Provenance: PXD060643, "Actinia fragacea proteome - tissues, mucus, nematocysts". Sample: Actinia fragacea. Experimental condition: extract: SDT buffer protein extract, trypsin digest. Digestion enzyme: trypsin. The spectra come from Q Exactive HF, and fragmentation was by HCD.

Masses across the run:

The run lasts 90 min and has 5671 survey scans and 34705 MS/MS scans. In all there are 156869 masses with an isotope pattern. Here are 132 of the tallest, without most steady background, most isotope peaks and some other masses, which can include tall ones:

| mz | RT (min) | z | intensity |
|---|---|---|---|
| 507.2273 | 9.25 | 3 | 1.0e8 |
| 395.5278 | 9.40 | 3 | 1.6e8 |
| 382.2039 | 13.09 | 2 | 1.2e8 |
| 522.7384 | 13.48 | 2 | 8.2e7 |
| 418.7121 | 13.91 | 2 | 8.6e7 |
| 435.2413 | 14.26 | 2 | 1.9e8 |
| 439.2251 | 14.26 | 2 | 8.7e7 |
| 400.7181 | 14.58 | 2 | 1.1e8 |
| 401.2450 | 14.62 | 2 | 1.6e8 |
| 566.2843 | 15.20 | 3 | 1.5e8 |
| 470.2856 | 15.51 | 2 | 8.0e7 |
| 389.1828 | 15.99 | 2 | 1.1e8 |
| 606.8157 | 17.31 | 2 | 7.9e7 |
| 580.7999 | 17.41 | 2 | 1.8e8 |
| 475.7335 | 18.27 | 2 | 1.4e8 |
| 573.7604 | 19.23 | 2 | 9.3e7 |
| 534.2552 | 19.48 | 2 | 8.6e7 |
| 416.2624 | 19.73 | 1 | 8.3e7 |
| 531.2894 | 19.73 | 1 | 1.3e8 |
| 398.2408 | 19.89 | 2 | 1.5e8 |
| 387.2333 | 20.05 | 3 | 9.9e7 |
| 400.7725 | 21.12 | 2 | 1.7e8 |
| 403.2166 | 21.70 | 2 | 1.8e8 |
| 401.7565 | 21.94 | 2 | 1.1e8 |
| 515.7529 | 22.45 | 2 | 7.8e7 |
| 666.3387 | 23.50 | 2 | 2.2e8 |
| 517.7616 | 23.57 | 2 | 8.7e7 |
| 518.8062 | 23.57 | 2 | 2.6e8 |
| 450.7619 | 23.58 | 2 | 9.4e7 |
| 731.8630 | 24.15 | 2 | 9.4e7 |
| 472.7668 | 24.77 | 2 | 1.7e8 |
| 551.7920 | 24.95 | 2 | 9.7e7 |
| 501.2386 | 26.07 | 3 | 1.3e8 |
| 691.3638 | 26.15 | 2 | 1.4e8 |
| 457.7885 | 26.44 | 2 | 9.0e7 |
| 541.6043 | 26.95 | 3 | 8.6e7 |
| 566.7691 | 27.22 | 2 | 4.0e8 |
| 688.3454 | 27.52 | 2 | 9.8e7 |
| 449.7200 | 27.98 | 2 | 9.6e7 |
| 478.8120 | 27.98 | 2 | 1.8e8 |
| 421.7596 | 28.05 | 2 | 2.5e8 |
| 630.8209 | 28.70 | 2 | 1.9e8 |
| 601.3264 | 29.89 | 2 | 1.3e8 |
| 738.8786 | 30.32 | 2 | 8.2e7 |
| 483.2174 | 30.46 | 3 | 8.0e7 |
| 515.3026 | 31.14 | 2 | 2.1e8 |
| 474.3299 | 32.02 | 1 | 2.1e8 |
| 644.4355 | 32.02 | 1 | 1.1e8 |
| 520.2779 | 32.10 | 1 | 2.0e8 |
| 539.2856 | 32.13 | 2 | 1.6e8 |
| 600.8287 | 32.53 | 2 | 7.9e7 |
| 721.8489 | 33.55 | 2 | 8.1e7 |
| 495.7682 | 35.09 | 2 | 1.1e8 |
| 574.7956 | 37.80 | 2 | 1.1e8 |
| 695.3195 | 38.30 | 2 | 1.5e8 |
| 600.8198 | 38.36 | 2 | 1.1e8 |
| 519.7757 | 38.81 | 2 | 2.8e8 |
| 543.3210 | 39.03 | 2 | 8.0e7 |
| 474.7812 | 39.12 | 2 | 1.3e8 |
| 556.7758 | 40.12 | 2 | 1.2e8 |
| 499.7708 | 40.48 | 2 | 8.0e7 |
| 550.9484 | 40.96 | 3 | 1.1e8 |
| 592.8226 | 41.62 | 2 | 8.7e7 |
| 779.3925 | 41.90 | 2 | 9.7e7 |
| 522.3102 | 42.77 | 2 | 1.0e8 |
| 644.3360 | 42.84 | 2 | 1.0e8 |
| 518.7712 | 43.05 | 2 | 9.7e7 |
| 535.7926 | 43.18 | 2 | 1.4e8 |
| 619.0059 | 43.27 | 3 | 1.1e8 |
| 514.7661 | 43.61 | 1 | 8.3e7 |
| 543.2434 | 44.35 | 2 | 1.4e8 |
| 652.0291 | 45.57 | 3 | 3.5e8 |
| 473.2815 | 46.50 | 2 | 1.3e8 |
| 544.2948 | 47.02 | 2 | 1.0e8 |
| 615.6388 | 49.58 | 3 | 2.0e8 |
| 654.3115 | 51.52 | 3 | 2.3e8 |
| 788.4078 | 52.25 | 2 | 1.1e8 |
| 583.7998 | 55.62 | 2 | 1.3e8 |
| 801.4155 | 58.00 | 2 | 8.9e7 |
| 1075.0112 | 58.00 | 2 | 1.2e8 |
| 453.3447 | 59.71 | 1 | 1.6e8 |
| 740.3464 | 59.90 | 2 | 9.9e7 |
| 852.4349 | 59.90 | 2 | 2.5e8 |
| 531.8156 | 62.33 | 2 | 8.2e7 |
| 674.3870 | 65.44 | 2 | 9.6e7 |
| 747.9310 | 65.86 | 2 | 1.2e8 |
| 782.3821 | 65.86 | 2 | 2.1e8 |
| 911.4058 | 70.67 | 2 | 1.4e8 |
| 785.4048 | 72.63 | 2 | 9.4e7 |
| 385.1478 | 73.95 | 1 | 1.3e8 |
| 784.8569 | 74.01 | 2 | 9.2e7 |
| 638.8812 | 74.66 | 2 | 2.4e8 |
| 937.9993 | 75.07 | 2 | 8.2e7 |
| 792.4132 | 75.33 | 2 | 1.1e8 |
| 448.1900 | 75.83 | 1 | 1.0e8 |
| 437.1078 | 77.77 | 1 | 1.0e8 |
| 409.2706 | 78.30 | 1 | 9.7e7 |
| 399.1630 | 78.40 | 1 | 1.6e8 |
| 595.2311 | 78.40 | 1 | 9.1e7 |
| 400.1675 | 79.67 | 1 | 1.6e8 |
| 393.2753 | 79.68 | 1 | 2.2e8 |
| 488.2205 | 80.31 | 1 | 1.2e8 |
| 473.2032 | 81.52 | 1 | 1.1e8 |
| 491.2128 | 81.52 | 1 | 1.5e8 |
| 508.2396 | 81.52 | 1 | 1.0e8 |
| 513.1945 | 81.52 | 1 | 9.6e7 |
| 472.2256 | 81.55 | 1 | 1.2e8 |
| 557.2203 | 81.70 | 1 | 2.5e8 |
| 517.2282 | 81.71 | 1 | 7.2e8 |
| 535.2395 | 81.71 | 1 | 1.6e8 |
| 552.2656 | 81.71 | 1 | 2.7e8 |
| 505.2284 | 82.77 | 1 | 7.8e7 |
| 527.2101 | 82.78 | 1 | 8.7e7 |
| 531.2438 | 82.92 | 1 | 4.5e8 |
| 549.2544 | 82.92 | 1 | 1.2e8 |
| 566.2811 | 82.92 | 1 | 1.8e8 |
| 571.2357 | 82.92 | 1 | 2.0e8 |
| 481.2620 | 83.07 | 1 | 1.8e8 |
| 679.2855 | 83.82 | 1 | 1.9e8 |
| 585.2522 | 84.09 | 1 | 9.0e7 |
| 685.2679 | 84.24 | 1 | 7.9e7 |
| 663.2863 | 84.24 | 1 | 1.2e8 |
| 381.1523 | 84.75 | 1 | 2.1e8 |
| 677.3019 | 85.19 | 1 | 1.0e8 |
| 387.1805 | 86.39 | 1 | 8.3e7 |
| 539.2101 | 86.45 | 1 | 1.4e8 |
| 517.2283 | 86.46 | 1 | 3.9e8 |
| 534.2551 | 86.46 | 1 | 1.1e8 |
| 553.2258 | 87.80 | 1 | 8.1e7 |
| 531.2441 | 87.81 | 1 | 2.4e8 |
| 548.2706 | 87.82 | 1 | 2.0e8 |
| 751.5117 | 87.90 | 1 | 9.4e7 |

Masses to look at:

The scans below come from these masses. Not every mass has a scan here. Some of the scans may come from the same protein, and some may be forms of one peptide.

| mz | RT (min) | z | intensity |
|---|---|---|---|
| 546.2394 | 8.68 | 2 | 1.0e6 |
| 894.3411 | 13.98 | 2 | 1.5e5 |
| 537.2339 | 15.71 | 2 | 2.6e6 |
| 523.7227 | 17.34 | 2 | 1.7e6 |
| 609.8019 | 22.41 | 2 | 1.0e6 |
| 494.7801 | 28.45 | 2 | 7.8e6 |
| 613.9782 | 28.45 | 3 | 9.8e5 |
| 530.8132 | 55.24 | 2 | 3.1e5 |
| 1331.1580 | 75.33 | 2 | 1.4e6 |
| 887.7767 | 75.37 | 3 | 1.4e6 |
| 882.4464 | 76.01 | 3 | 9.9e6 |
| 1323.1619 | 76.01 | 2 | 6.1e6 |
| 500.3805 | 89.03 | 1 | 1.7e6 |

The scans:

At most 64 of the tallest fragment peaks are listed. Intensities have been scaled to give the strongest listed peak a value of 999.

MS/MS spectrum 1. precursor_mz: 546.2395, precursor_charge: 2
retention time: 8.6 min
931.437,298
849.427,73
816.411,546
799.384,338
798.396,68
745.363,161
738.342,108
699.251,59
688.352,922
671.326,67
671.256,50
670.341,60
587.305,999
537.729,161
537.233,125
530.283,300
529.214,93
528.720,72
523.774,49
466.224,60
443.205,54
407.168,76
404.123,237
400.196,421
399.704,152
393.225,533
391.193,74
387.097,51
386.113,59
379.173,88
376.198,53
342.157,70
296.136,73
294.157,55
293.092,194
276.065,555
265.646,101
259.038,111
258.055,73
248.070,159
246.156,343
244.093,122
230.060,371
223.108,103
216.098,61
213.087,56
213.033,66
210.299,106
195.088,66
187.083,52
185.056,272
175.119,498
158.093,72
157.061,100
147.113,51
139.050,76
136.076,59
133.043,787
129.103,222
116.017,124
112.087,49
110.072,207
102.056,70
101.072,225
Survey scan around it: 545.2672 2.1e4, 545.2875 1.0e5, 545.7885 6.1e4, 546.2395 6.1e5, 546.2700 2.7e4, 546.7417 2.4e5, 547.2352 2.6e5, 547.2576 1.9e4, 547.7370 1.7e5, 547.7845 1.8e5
Labelled peaks: 175.12: y(1); 246.16: y(2); 393.23: y(3); 530.28: y(4); 265.65: y(4)++; 587.31: y(5); 294.16: y(5)++; 931.44: y(8); 466.22: y(8)++; 699.25: b(6); 158.09: y(1)-NH3; 376.20: y(3)-NH3; 133.04: a(1); 671.26: a(6); 537.23: precursor-H2O++; 537.73: precursor-NH3++; 342.16: internal-GHF; 101.07: immonium Q; 110.07: immonium H; 112.09: immonium R-NH3
First choice: C[Carbamidomethyl]Q[Deamidated]QSGHFAR - moderate; C[Carbamidomethyl]QQ[Deamidated]SGHFAR - very low
Same sequence; the site is what is uncertain.

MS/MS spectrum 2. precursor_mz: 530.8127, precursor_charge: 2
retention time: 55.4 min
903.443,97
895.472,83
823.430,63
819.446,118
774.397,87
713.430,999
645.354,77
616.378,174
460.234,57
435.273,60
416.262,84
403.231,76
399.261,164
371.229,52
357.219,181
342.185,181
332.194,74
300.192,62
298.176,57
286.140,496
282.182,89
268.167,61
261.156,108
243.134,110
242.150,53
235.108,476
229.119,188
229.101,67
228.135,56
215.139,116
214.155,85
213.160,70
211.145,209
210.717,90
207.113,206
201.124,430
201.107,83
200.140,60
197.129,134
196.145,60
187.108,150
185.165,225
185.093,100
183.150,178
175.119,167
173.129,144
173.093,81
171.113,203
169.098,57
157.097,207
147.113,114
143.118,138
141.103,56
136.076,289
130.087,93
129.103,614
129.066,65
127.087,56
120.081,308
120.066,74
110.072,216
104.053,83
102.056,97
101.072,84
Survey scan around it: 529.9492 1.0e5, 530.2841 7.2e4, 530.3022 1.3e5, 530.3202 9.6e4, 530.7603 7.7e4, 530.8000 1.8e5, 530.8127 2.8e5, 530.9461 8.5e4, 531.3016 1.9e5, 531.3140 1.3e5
Labelled peaks: 175.12: y(1); 416.26: y(4); 616.38: y(6); 713.43: y(7); 357.22: y(7)++; 235.11: b(2); 645.35: b(6); 207.11: a(2); 242.15: internal-LAG; 282.18: internal-AIP; 298.18: internal-IPS; 136.08: immonium Y
First choice: YAIPSILAGR - moderate

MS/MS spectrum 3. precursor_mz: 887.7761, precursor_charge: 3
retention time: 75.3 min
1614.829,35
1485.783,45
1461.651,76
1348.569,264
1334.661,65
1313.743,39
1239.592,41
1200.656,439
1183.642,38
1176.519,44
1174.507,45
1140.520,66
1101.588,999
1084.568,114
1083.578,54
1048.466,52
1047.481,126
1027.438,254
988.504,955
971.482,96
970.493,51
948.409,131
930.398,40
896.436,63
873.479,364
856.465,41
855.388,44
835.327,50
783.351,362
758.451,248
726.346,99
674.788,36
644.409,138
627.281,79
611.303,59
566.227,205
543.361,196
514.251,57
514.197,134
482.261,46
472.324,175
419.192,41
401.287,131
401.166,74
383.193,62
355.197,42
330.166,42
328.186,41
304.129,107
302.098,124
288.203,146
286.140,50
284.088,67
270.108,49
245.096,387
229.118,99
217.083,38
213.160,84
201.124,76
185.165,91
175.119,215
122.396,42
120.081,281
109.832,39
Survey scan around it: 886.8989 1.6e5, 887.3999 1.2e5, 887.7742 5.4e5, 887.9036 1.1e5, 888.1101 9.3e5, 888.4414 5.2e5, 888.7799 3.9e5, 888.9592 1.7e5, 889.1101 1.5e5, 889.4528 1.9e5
Labelled peaks: 175.12: y(1); 288.20: y(2); 401.29: y(3); 472.32: y(4); 543.36: y(5); 644.41: y(6); 758.45: y(7); 873.48: y(8); 988.50: y(9); 1101.59: y(10); 1200.66: y(11); 1313.74: y(12); 1485.78: y(14); 1614.83: y(15); 419.19: b(4); 566.23: b(5); 835.33: b(8); 948.41: b(9); 1047.48: b(10); 1176.52: b(11); 1348.57: b(13); 1461.65: b(14); 970.49: y(9)-H2O; 971.48: y(9)-NH3; 1083.58: y(10)-H2O; 1084.57: y(10)-NH3; 304.13: b(3)-H2O; 930.40: b(9)-H2O; 185.17: internal-IV-CO; 201.12: internal-DI-CO; 213.16: internal-IV; 229.12: internal-DI; 245.10: internal-PM[Oxidation]; 270.11: internal-PGD; 284.09: internal-EGD-H2O; 286.14: internal-GDI; 302.10: internal-EGD; 328.19: internal-DIV; 383.19: internal-PGDI; 401.17: internal-VEGD; 482.26: internal-PGDIV; 514.20: internal-PM[Oxidation]PGD; 611.30: internal-PGDIVE; 627.28: internal-PM[Oxidation]PGDI; 120.08: immonium F
First choice: SSFPM[Oxidation]PGDIVEGDIVLDDNTAALLR - very high

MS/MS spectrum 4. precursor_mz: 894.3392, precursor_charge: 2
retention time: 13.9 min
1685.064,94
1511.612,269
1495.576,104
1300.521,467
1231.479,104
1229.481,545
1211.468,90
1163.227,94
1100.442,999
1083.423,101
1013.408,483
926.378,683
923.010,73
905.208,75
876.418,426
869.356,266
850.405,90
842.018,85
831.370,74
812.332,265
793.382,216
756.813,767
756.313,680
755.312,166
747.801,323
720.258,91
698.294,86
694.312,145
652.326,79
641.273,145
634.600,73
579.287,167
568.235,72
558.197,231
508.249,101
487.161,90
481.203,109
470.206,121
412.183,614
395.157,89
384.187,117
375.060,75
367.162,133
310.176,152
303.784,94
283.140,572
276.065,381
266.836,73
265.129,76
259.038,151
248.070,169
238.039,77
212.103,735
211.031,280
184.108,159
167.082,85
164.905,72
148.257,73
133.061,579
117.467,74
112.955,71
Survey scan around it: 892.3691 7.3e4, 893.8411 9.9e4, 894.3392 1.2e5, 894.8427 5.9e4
Labelled peaks: 310.18: y(2); 470.21: y(3); 641.27: y(5); 698.29: y(6); 755.31: y(7); 812.33: y(8); 869.36: y(9); 926.38: y(10); 1013.41: y(11); 1100.44: y(12); 1229.48: y(13); 1300.52: y(14); 1511.61: y(16); 756.31: y(16)++; 276.07: b(2); 487.16: b(4); 558.20: b(5); 1083.42: y(12)-NH3; 1211.47: y(13)-H2O; 747.80: y(16)-NH3++; 248.07: a(2); 184.11: internal-PN-CO; 212.10: internal-PN; 283.14: internal-PNA; 412.18: internal-PNAE; 756.81: y(16)++ 13C
First choice: DC[Carbamidomethyl]PNAESSGGGGGGNC[Carbamidomethyl]YK picked at isotope +1 - high

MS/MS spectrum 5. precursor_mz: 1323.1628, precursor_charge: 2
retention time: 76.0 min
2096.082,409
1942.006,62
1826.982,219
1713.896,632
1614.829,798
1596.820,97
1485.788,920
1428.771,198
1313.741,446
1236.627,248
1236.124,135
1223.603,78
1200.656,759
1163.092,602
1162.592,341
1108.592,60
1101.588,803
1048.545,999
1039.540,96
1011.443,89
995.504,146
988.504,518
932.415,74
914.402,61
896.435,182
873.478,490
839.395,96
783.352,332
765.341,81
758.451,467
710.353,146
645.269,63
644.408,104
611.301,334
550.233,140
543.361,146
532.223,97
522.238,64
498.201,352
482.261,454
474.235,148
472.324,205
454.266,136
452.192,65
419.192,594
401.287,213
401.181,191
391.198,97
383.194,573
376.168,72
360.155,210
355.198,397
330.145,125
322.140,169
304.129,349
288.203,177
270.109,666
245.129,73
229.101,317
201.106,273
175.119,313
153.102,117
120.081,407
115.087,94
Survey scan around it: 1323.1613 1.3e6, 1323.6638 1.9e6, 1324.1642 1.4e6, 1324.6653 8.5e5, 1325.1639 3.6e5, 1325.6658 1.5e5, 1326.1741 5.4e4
Against scan 3, the neutral mass is about 16.00 Da lighter. Shared peaks include that scan's y(7), y(8), y(9), y(10), y(11), y(12), y(14) and y(15). Moved by the same mass: that scan's b(5) to 550.23, b(9) to 932.42.
Labelled peaks: 175.12: y(1); 288.20: y(2); 401.29: y(3); 472.32: y(4); 543.36: y(5); 644.41: y(6); 758.45: y(7); 873.48: y(8); 988.50: y(9); 1101.59: y(10); 1200.66: y(11); 1313.74: y(12); 1428.77: y(13); 1485.79: y(14); 1614.83: y(15); 1713.90: y(16); 1826.98: y(17); 1942.01: y(18); 2096.08: y(20); 1048.55: y(20)++; 1162.59: y(22)++; 1236.12: y(23)++; 322.14: b(3); 419.19: b(4); 550.23: b(5); 932.42: b(9); 1596.82: y(15)-H2O; 1039.54: y(20)-H2O++; 304.13: b(3)-H2O; 401.18: b(4)-H2O; 532.22: b(5)-H2O; 914.40: b(9)-H2O; 391.20: a(4); 522.24: a(5); 201.11: internal-PM-CO; 229.10: internal-PM; 245.13: internal-FP; 270.11: internal-PGD; 376.17: internal-FPM; 383.19: internal-PGDI; 482.26: internal-PGDIV; 498.20: internal-PMPGD; 611.30: internal-PGDIVE; 120.08: immonium F; 1163.09: y(22)++ 13C; 1236.63: y(23)++ 13C
First choice: SSFPMPGDIVEGDIVLDDNTAALLR - very high

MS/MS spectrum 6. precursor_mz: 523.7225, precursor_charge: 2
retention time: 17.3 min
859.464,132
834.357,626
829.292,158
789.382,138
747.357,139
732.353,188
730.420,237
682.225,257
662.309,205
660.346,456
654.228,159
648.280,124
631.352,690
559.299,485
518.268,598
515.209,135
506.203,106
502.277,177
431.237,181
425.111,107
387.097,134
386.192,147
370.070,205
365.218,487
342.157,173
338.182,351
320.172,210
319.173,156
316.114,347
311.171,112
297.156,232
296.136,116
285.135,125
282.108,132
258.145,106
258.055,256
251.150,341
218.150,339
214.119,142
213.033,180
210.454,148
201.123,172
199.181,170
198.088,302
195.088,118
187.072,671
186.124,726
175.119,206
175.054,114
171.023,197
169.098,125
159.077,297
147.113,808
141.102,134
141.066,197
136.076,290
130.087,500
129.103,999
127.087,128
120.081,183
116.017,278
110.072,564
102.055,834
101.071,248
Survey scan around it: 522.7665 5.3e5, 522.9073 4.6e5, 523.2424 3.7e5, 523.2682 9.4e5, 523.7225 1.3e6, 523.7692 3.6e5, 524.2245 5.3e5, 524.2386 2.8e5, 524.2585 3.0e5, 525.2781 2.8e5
Labelled peaks: 147.11: y(1); 218.15: y(2); 365.22: y(3); 502.28: y(4); 559.30: y(5); 660.35: y(6); 789.38: y(7); 258.06: b(2); 387.10: b(3); 682.23: b(6); 829.29: b(7); 129.10: y(1)-H2O; 130.09: y(1)-NH3; 201.12: y(2)-NH3; 386.19: y(7)-H2O++; 370.07: b(3)-NH3; 654.23: a(6); 515.21: precursor-NH3++; 296.14: internal-TGH; 342.16: internal-GHF; 102.06: immonium E; 110.07: immonium H; 120.08: immonium F
First choice: C[Carbamidomethyl]N[Ammonia-loss]ETGHFAK - high

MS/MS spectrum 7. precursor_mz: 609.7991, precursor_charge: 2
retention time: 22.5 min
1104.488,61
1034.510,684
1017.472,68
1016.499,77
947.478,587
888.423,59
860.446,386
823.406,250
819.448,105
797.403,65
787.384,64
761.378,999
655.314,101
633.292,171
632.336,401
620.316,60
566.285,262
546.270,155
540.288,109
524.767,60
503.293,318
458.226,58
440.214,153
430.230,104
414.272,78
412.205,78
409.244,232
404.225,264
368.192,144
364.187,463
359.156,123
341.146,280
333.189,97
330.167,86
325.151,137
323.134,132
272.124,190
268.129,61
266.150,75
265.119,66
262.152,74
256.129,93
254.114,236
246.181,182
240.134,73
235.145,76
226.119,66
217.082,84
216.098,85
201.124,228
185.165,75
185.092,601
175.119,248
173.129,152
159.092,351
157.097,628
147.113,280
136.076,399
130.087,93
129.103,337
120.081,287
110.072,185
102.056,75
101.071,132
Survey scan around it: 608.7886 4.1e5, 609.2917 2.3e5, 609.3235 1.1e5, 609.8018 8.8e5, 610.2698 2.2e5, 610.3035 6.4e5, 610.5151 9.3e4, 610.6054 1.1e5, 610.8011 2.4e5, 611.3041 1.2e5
Labelled peaks: 175.12: y(1); 262.15: y(2); 333.19: y(3); 404.23: y(4); 503.29: y(5); 632.34: y(6); 761.38: y(7); 860.45: y(8); 947.48: y(9); 1034.51: y(10); 566.29: y(11)++; 185.09: b(2); 272.12: b(3); 359.16: b(4); 458.23: b(5); 1016.50: y(10)-H2O; 254.11: b(3)-H2O; 341.15: b(4)-H2O; 440.21: b(5)-H2O; 157.10: a(2); 430.23: a(5); 102.06: immonium E
First choice: SPSSVEEVAASR - high

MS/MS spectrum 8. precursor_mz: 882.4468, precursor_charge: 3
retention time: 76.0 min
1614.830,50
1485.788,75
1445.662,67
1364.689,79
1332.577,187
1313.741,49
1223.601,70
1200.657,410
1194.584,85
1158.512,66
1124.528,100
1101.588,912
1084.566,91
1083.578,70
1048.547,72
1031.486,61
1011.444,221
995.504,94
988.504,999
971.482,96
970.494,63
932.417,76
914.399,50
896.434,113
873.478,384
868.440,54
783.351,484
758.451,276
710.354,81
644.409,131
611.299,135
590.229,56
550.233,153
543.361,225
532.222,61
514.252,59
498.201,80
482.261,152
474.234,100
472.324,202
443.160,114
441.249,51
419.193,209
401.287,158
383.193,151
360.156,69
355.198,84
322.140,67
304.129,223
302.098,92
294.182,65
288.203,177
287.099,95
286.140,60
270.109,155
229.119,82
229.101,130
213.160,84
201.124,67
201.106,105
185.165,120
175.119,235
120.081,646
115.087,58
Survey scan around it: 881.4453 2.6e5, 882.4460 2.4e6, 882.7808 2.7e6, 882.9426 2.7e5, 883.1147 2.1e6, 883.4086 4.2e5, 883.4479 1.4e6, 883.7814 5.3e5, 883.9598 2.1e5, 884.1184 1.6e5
The same neutral mass as scan 5, in a different charge state and at about the same time. Recurring here: scan 5's y(8), y(9), y(10), y(11), y(12), y(14), y(15) and y(20)++.
Labelled peaks: 175.12: y(1); 288.20: y(2); 401.29: y(3); 472.32: y(4); 543.36: y(5); 644.41: y(6); 758.45: y(7); 873.48: y(8); 988.50: y(9); 1101.59: y(10); 1200.66: y(11); 1313.74: y(12); 1485.79: y(14); 1614.83: y(15); 1048.55: y(20)++; 322.14: b(3); 419.19: b(4); 550.23: b(5); 932.42: b(9); 1031.49: b(10); 1332.58: b(13); 1445.66: b(14); 970.49: y(9)-H2O; 971.48: y(9)-NH3; 1083.58: y(10)-H2O; 1084.57: y(10)-NH3; 304.13: b(3)-H2O; 532.22: b(5)-H2O; 914.40: b(9)-H2O; 185.17: internal-IV-CO; 201.11: internal-PM-CO; 201.12: internal-DI-CO; 213.16: internal-IV; 229.10: internal-PM; 229.12: internal-DI; 270.11: internal-PGD; 286.14: internal-GDI; 302.10: internal-EGD; 383.19: internal-PGDI; 482.26: internal-PGDIV; 498.20: internal-PMPGD; 611.30: internal-PGDIVE; 120.08: immonium F
First choice: SSFPMPGDIVEGDIVLDDNTAALLR - very high

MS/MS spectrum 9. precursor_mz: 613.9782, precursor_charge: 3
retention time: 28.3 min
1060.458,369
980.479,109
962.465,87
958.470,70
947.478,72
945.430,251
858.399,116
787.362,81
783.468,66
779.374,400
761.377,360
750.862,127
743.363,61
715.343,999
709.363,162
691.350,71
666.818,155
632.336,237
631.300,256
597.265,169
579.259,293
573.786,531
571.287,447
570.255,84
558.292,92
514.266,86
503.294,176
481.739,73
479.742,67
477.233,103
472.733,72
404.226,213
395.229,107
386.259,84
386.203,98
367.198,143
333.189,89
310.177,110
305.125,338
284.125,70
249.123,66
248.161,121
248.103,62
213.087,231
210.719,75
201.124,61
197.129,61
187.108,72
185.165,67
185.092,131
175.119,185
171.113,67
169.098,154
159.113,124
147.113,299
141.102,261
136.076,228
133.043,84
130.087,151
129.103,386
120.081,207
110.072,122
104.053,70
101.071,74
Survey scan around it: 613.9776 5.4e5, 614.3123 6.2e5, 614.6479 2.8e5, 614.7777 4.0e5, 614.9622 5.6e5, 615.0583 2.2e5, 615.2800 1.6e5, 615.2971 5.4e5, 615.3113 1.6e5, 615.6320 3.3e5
Against scan 7, this peptide measures about 621.33 Da heavier. Shared peaks include scan 7's b(2), y(1), y(3), y(4), y(5), y(6), y(7) and y(9). Shifted by that mass: that scan's b(4) to 980.48 (b(10) here).
Labelled peaks: 175.12: y(1); 333.19: y(3); 404.23: y(4); 503.29: y(5); 632.34: y(6); 761.38: y(7); 947.48: y(9); 185.09: b(2); 709.36: b(7); 980.48: b(10); 743.36: y(7)-H2O; 691.35: b(7)-H2O; 962.47: b(10)-H2O; 481.74: b(10)-H2O++
First choice: SPRPPSSPSSVEEVAASR - very high

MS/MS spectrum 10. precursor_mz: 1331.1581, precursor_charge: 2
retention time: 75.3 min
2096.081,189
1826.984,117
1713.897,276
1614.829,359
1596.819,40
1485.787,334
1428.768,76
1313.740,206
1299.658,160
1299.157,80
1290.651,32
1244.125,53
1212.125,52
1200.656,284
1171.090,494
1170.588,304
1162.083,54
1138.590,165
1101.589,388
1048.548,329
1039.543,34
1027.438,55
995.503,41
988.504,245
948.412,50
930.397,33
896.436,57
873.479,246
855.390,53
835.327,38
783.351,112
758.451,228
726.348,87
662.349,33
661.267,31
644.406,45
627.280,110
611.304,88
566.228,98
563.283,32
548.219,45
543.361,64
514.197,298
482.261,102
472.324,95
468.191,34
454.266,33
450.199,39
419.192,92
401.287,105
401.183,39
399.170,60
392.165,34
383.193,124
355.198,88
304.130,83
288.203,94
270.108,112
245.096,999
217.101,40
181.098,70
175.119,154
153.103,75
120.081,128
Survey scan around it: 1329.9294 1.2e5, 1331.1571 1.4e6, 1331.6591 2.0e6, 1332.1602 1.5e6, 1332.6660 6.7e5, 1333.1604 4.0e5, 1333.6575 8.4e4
Same neutral mass as scan 3, at another charge and at about the same time. Recurring here: that scan's y(7), y(8), y(9), y(10), y(11), y(12), y(14) and y(15).
Labelled peaks: 175.12: y(1); 288.20: y(2); 401.29: y(3); 472.32: y(4); 543.36: y(5); 644.41: y(6); 758.45: y(7); 873.48: y(8); 988.50: y(9); 1101.59: y(10); 1200.66: y(11); 1313.74: y(12); 1428.77: y(13); 1485.79: y(14); 1614.83: y(15); 1713.90: y(16); 1826.98: y(17); 2096.08: y(20); 1048.55: y(20)++; 1170.59: y(22)++; 1244.13: y(23)++; 419.19: b(4); 566.23: b(5); 835.33: b(8); 948.41: b(9); 1596.82: y(15)-H2O; 1039.54: y(20)-H2O++; 1138.59: y(22)-CH4SO++; 1162.08: y(22)-NH3++; 1212.13: y(23)-CH4SO++; 304.13: b(3)-H2O; 401.18: b(4)-H2O; 548.22: b(5)-H2O; 930.40: b(9)-H2O; 1299.16: precursor-CH4SO++; 217.10: internal-PM[Oxidation]-CO; 245.10: internal-PM[Oxidation]; 270.11: internal-PGD; 383.19: internal-PGDI; 392.17: internal-FPM[Oxidation]; 399.17: internal-PM[Oxidation]PG; 482.26: internal-PGDIV; 514.20: internal-PM[Oxidation]PGD; 611.30: internal-PGDIVE; 627.28: internal-PM[Oxidation]PGDI; 120.08: immonium F; 1171.09: y(22)++ 13C; 1299.66: precursor-CH4SO++ 13C
First choice: SSFPM[Oxidation]PGDIVEGDIVLDDNTAALLR - very high

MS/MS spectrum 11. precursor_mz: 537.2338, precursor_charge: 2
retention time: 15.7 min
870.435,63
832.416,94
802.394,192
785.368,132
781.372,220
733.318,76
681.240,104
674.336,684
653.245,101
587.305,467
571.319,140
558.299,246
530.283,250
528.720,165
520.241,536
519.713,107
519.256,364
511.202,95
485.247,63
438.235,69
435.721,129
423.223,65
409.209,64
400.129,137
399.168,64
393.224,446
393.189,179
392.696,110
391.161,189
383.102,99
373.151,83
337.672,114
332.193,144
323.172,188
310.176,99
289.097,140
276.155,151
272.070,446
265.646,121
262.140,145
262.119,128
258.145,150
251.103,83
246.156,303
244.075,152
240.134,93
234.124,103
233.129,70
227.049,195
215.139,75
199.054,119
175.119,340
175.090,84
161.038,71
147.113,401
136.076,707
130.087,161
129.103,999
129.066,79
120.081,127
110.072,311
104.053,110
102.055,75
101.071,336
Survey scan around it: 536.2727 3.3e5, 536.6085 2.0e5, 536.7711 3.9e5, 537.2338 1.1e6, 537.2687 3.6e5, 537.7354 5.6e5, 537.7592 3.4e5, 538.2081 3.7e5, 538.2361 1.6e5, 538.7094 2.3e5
Labelled peaks: 175.12: y(1); 246.16: y(2); 393.22: y(3); 530.28: y(4); 265.65: y(4)++; 587.31: y(5); 674.34: y(6); 337.67: y(6)++; 785.37: y(7); 393.19: y(7)++; 289.10: b(2); 400.13: b(3); 681.24: b(6); 272.07: b(2)-NH3; 383.10: b(3)-NH3; 653.25: a(6); 528.72: precursor-NH3++; 101.07: immonium Q; 110.07: immonium H; 120.08: immonium F
First choice: C[Carbamidomethyl]QQ[Ammonia-loss]SGHFAR - low; C[Carbamidomethyl]Q[Ammonia-loss]QSGHFAR - very low
Same sequence; the site is what is uncertain.

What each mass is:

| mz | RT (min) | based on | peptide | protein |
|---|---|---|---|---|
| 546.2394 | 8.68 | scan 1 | C[Carbamidomethyl]Q[Deamidated]QSGHFAR (site uncertain) | RNA helicase (A0A6P8I1J2) |
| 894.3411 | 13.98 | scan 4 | DC[Carbamidomethyl]PNAESSGGGGGGNC[Carbamidomethyl]YK picked at isotope +1 | RNA helicase (A0A6P8I1J2) |
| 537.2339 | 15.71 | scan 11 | C[Carbamidomethyl]QQ[Ammonia-loss]SGHFAR (uncertain) | RNA helicase (A0A6P8I1J2), if the peptide is right |
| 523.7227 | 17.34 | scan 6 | C[Carbamidomethyl]N[Ammonia-loss]ETGHFAK | RNA helicase (A0A6P8I1J2) |
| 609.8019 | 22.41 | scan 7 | SPSSVEEVAASR | Metalloendopeptidase (A0A6P8HBG8) |
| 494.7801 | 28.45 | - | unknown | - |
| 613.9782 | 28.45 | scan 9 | SPRPPSSPSSVEEVAASR | Metalloendopeptidase (A0A6P8HBG8) |
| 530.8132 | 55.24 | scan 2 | YAIPSILAGR (uncertain) | RNA helicase (A0A6P8I1J2), if the peptide is right |
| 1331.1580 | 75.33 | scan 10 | SSFPM[Oxidation]PGDIVEGDIVLDDNTAALLR | Metalloendopeptidase (A0A6P8HBG8) |
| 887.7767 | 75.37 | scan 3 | SSFPM[Oxidation]PGDIVEGDIVLDDNTAALLR | Metalloendopeptidase (A0A6P8HBG8) |
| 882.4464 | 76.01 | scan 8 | SSFPMPGDIVEGDIVLDDNTAALLR | Metalloendopeptidase (A0A6P8HBG8) |
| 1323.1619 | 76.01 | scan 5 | SSFPMPGDIVEGDIVLDDNTAALLR | Metalloendopeptidase (A0A6P8HBG8) |
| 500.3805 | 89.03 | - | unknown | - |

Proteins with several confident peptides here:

- Scans 1, 4 and 6: 3 peptides of RNA helicase (LOC116298175, A0A6P8I1J2, Actinia tenebrosa). These scans cover residues 162-170, 198-215 and 244-252 of its 754 residues. Scans 2 and 11 may belong here too.
- Scans 3, 5, 7, 8, 9 and 10: 3 peptides of Metalloendopeptidase (LOC116290089, A0A6P8HBG8, Actinia tenebrosa). These scans cover residues 42-84 of its 602 residues.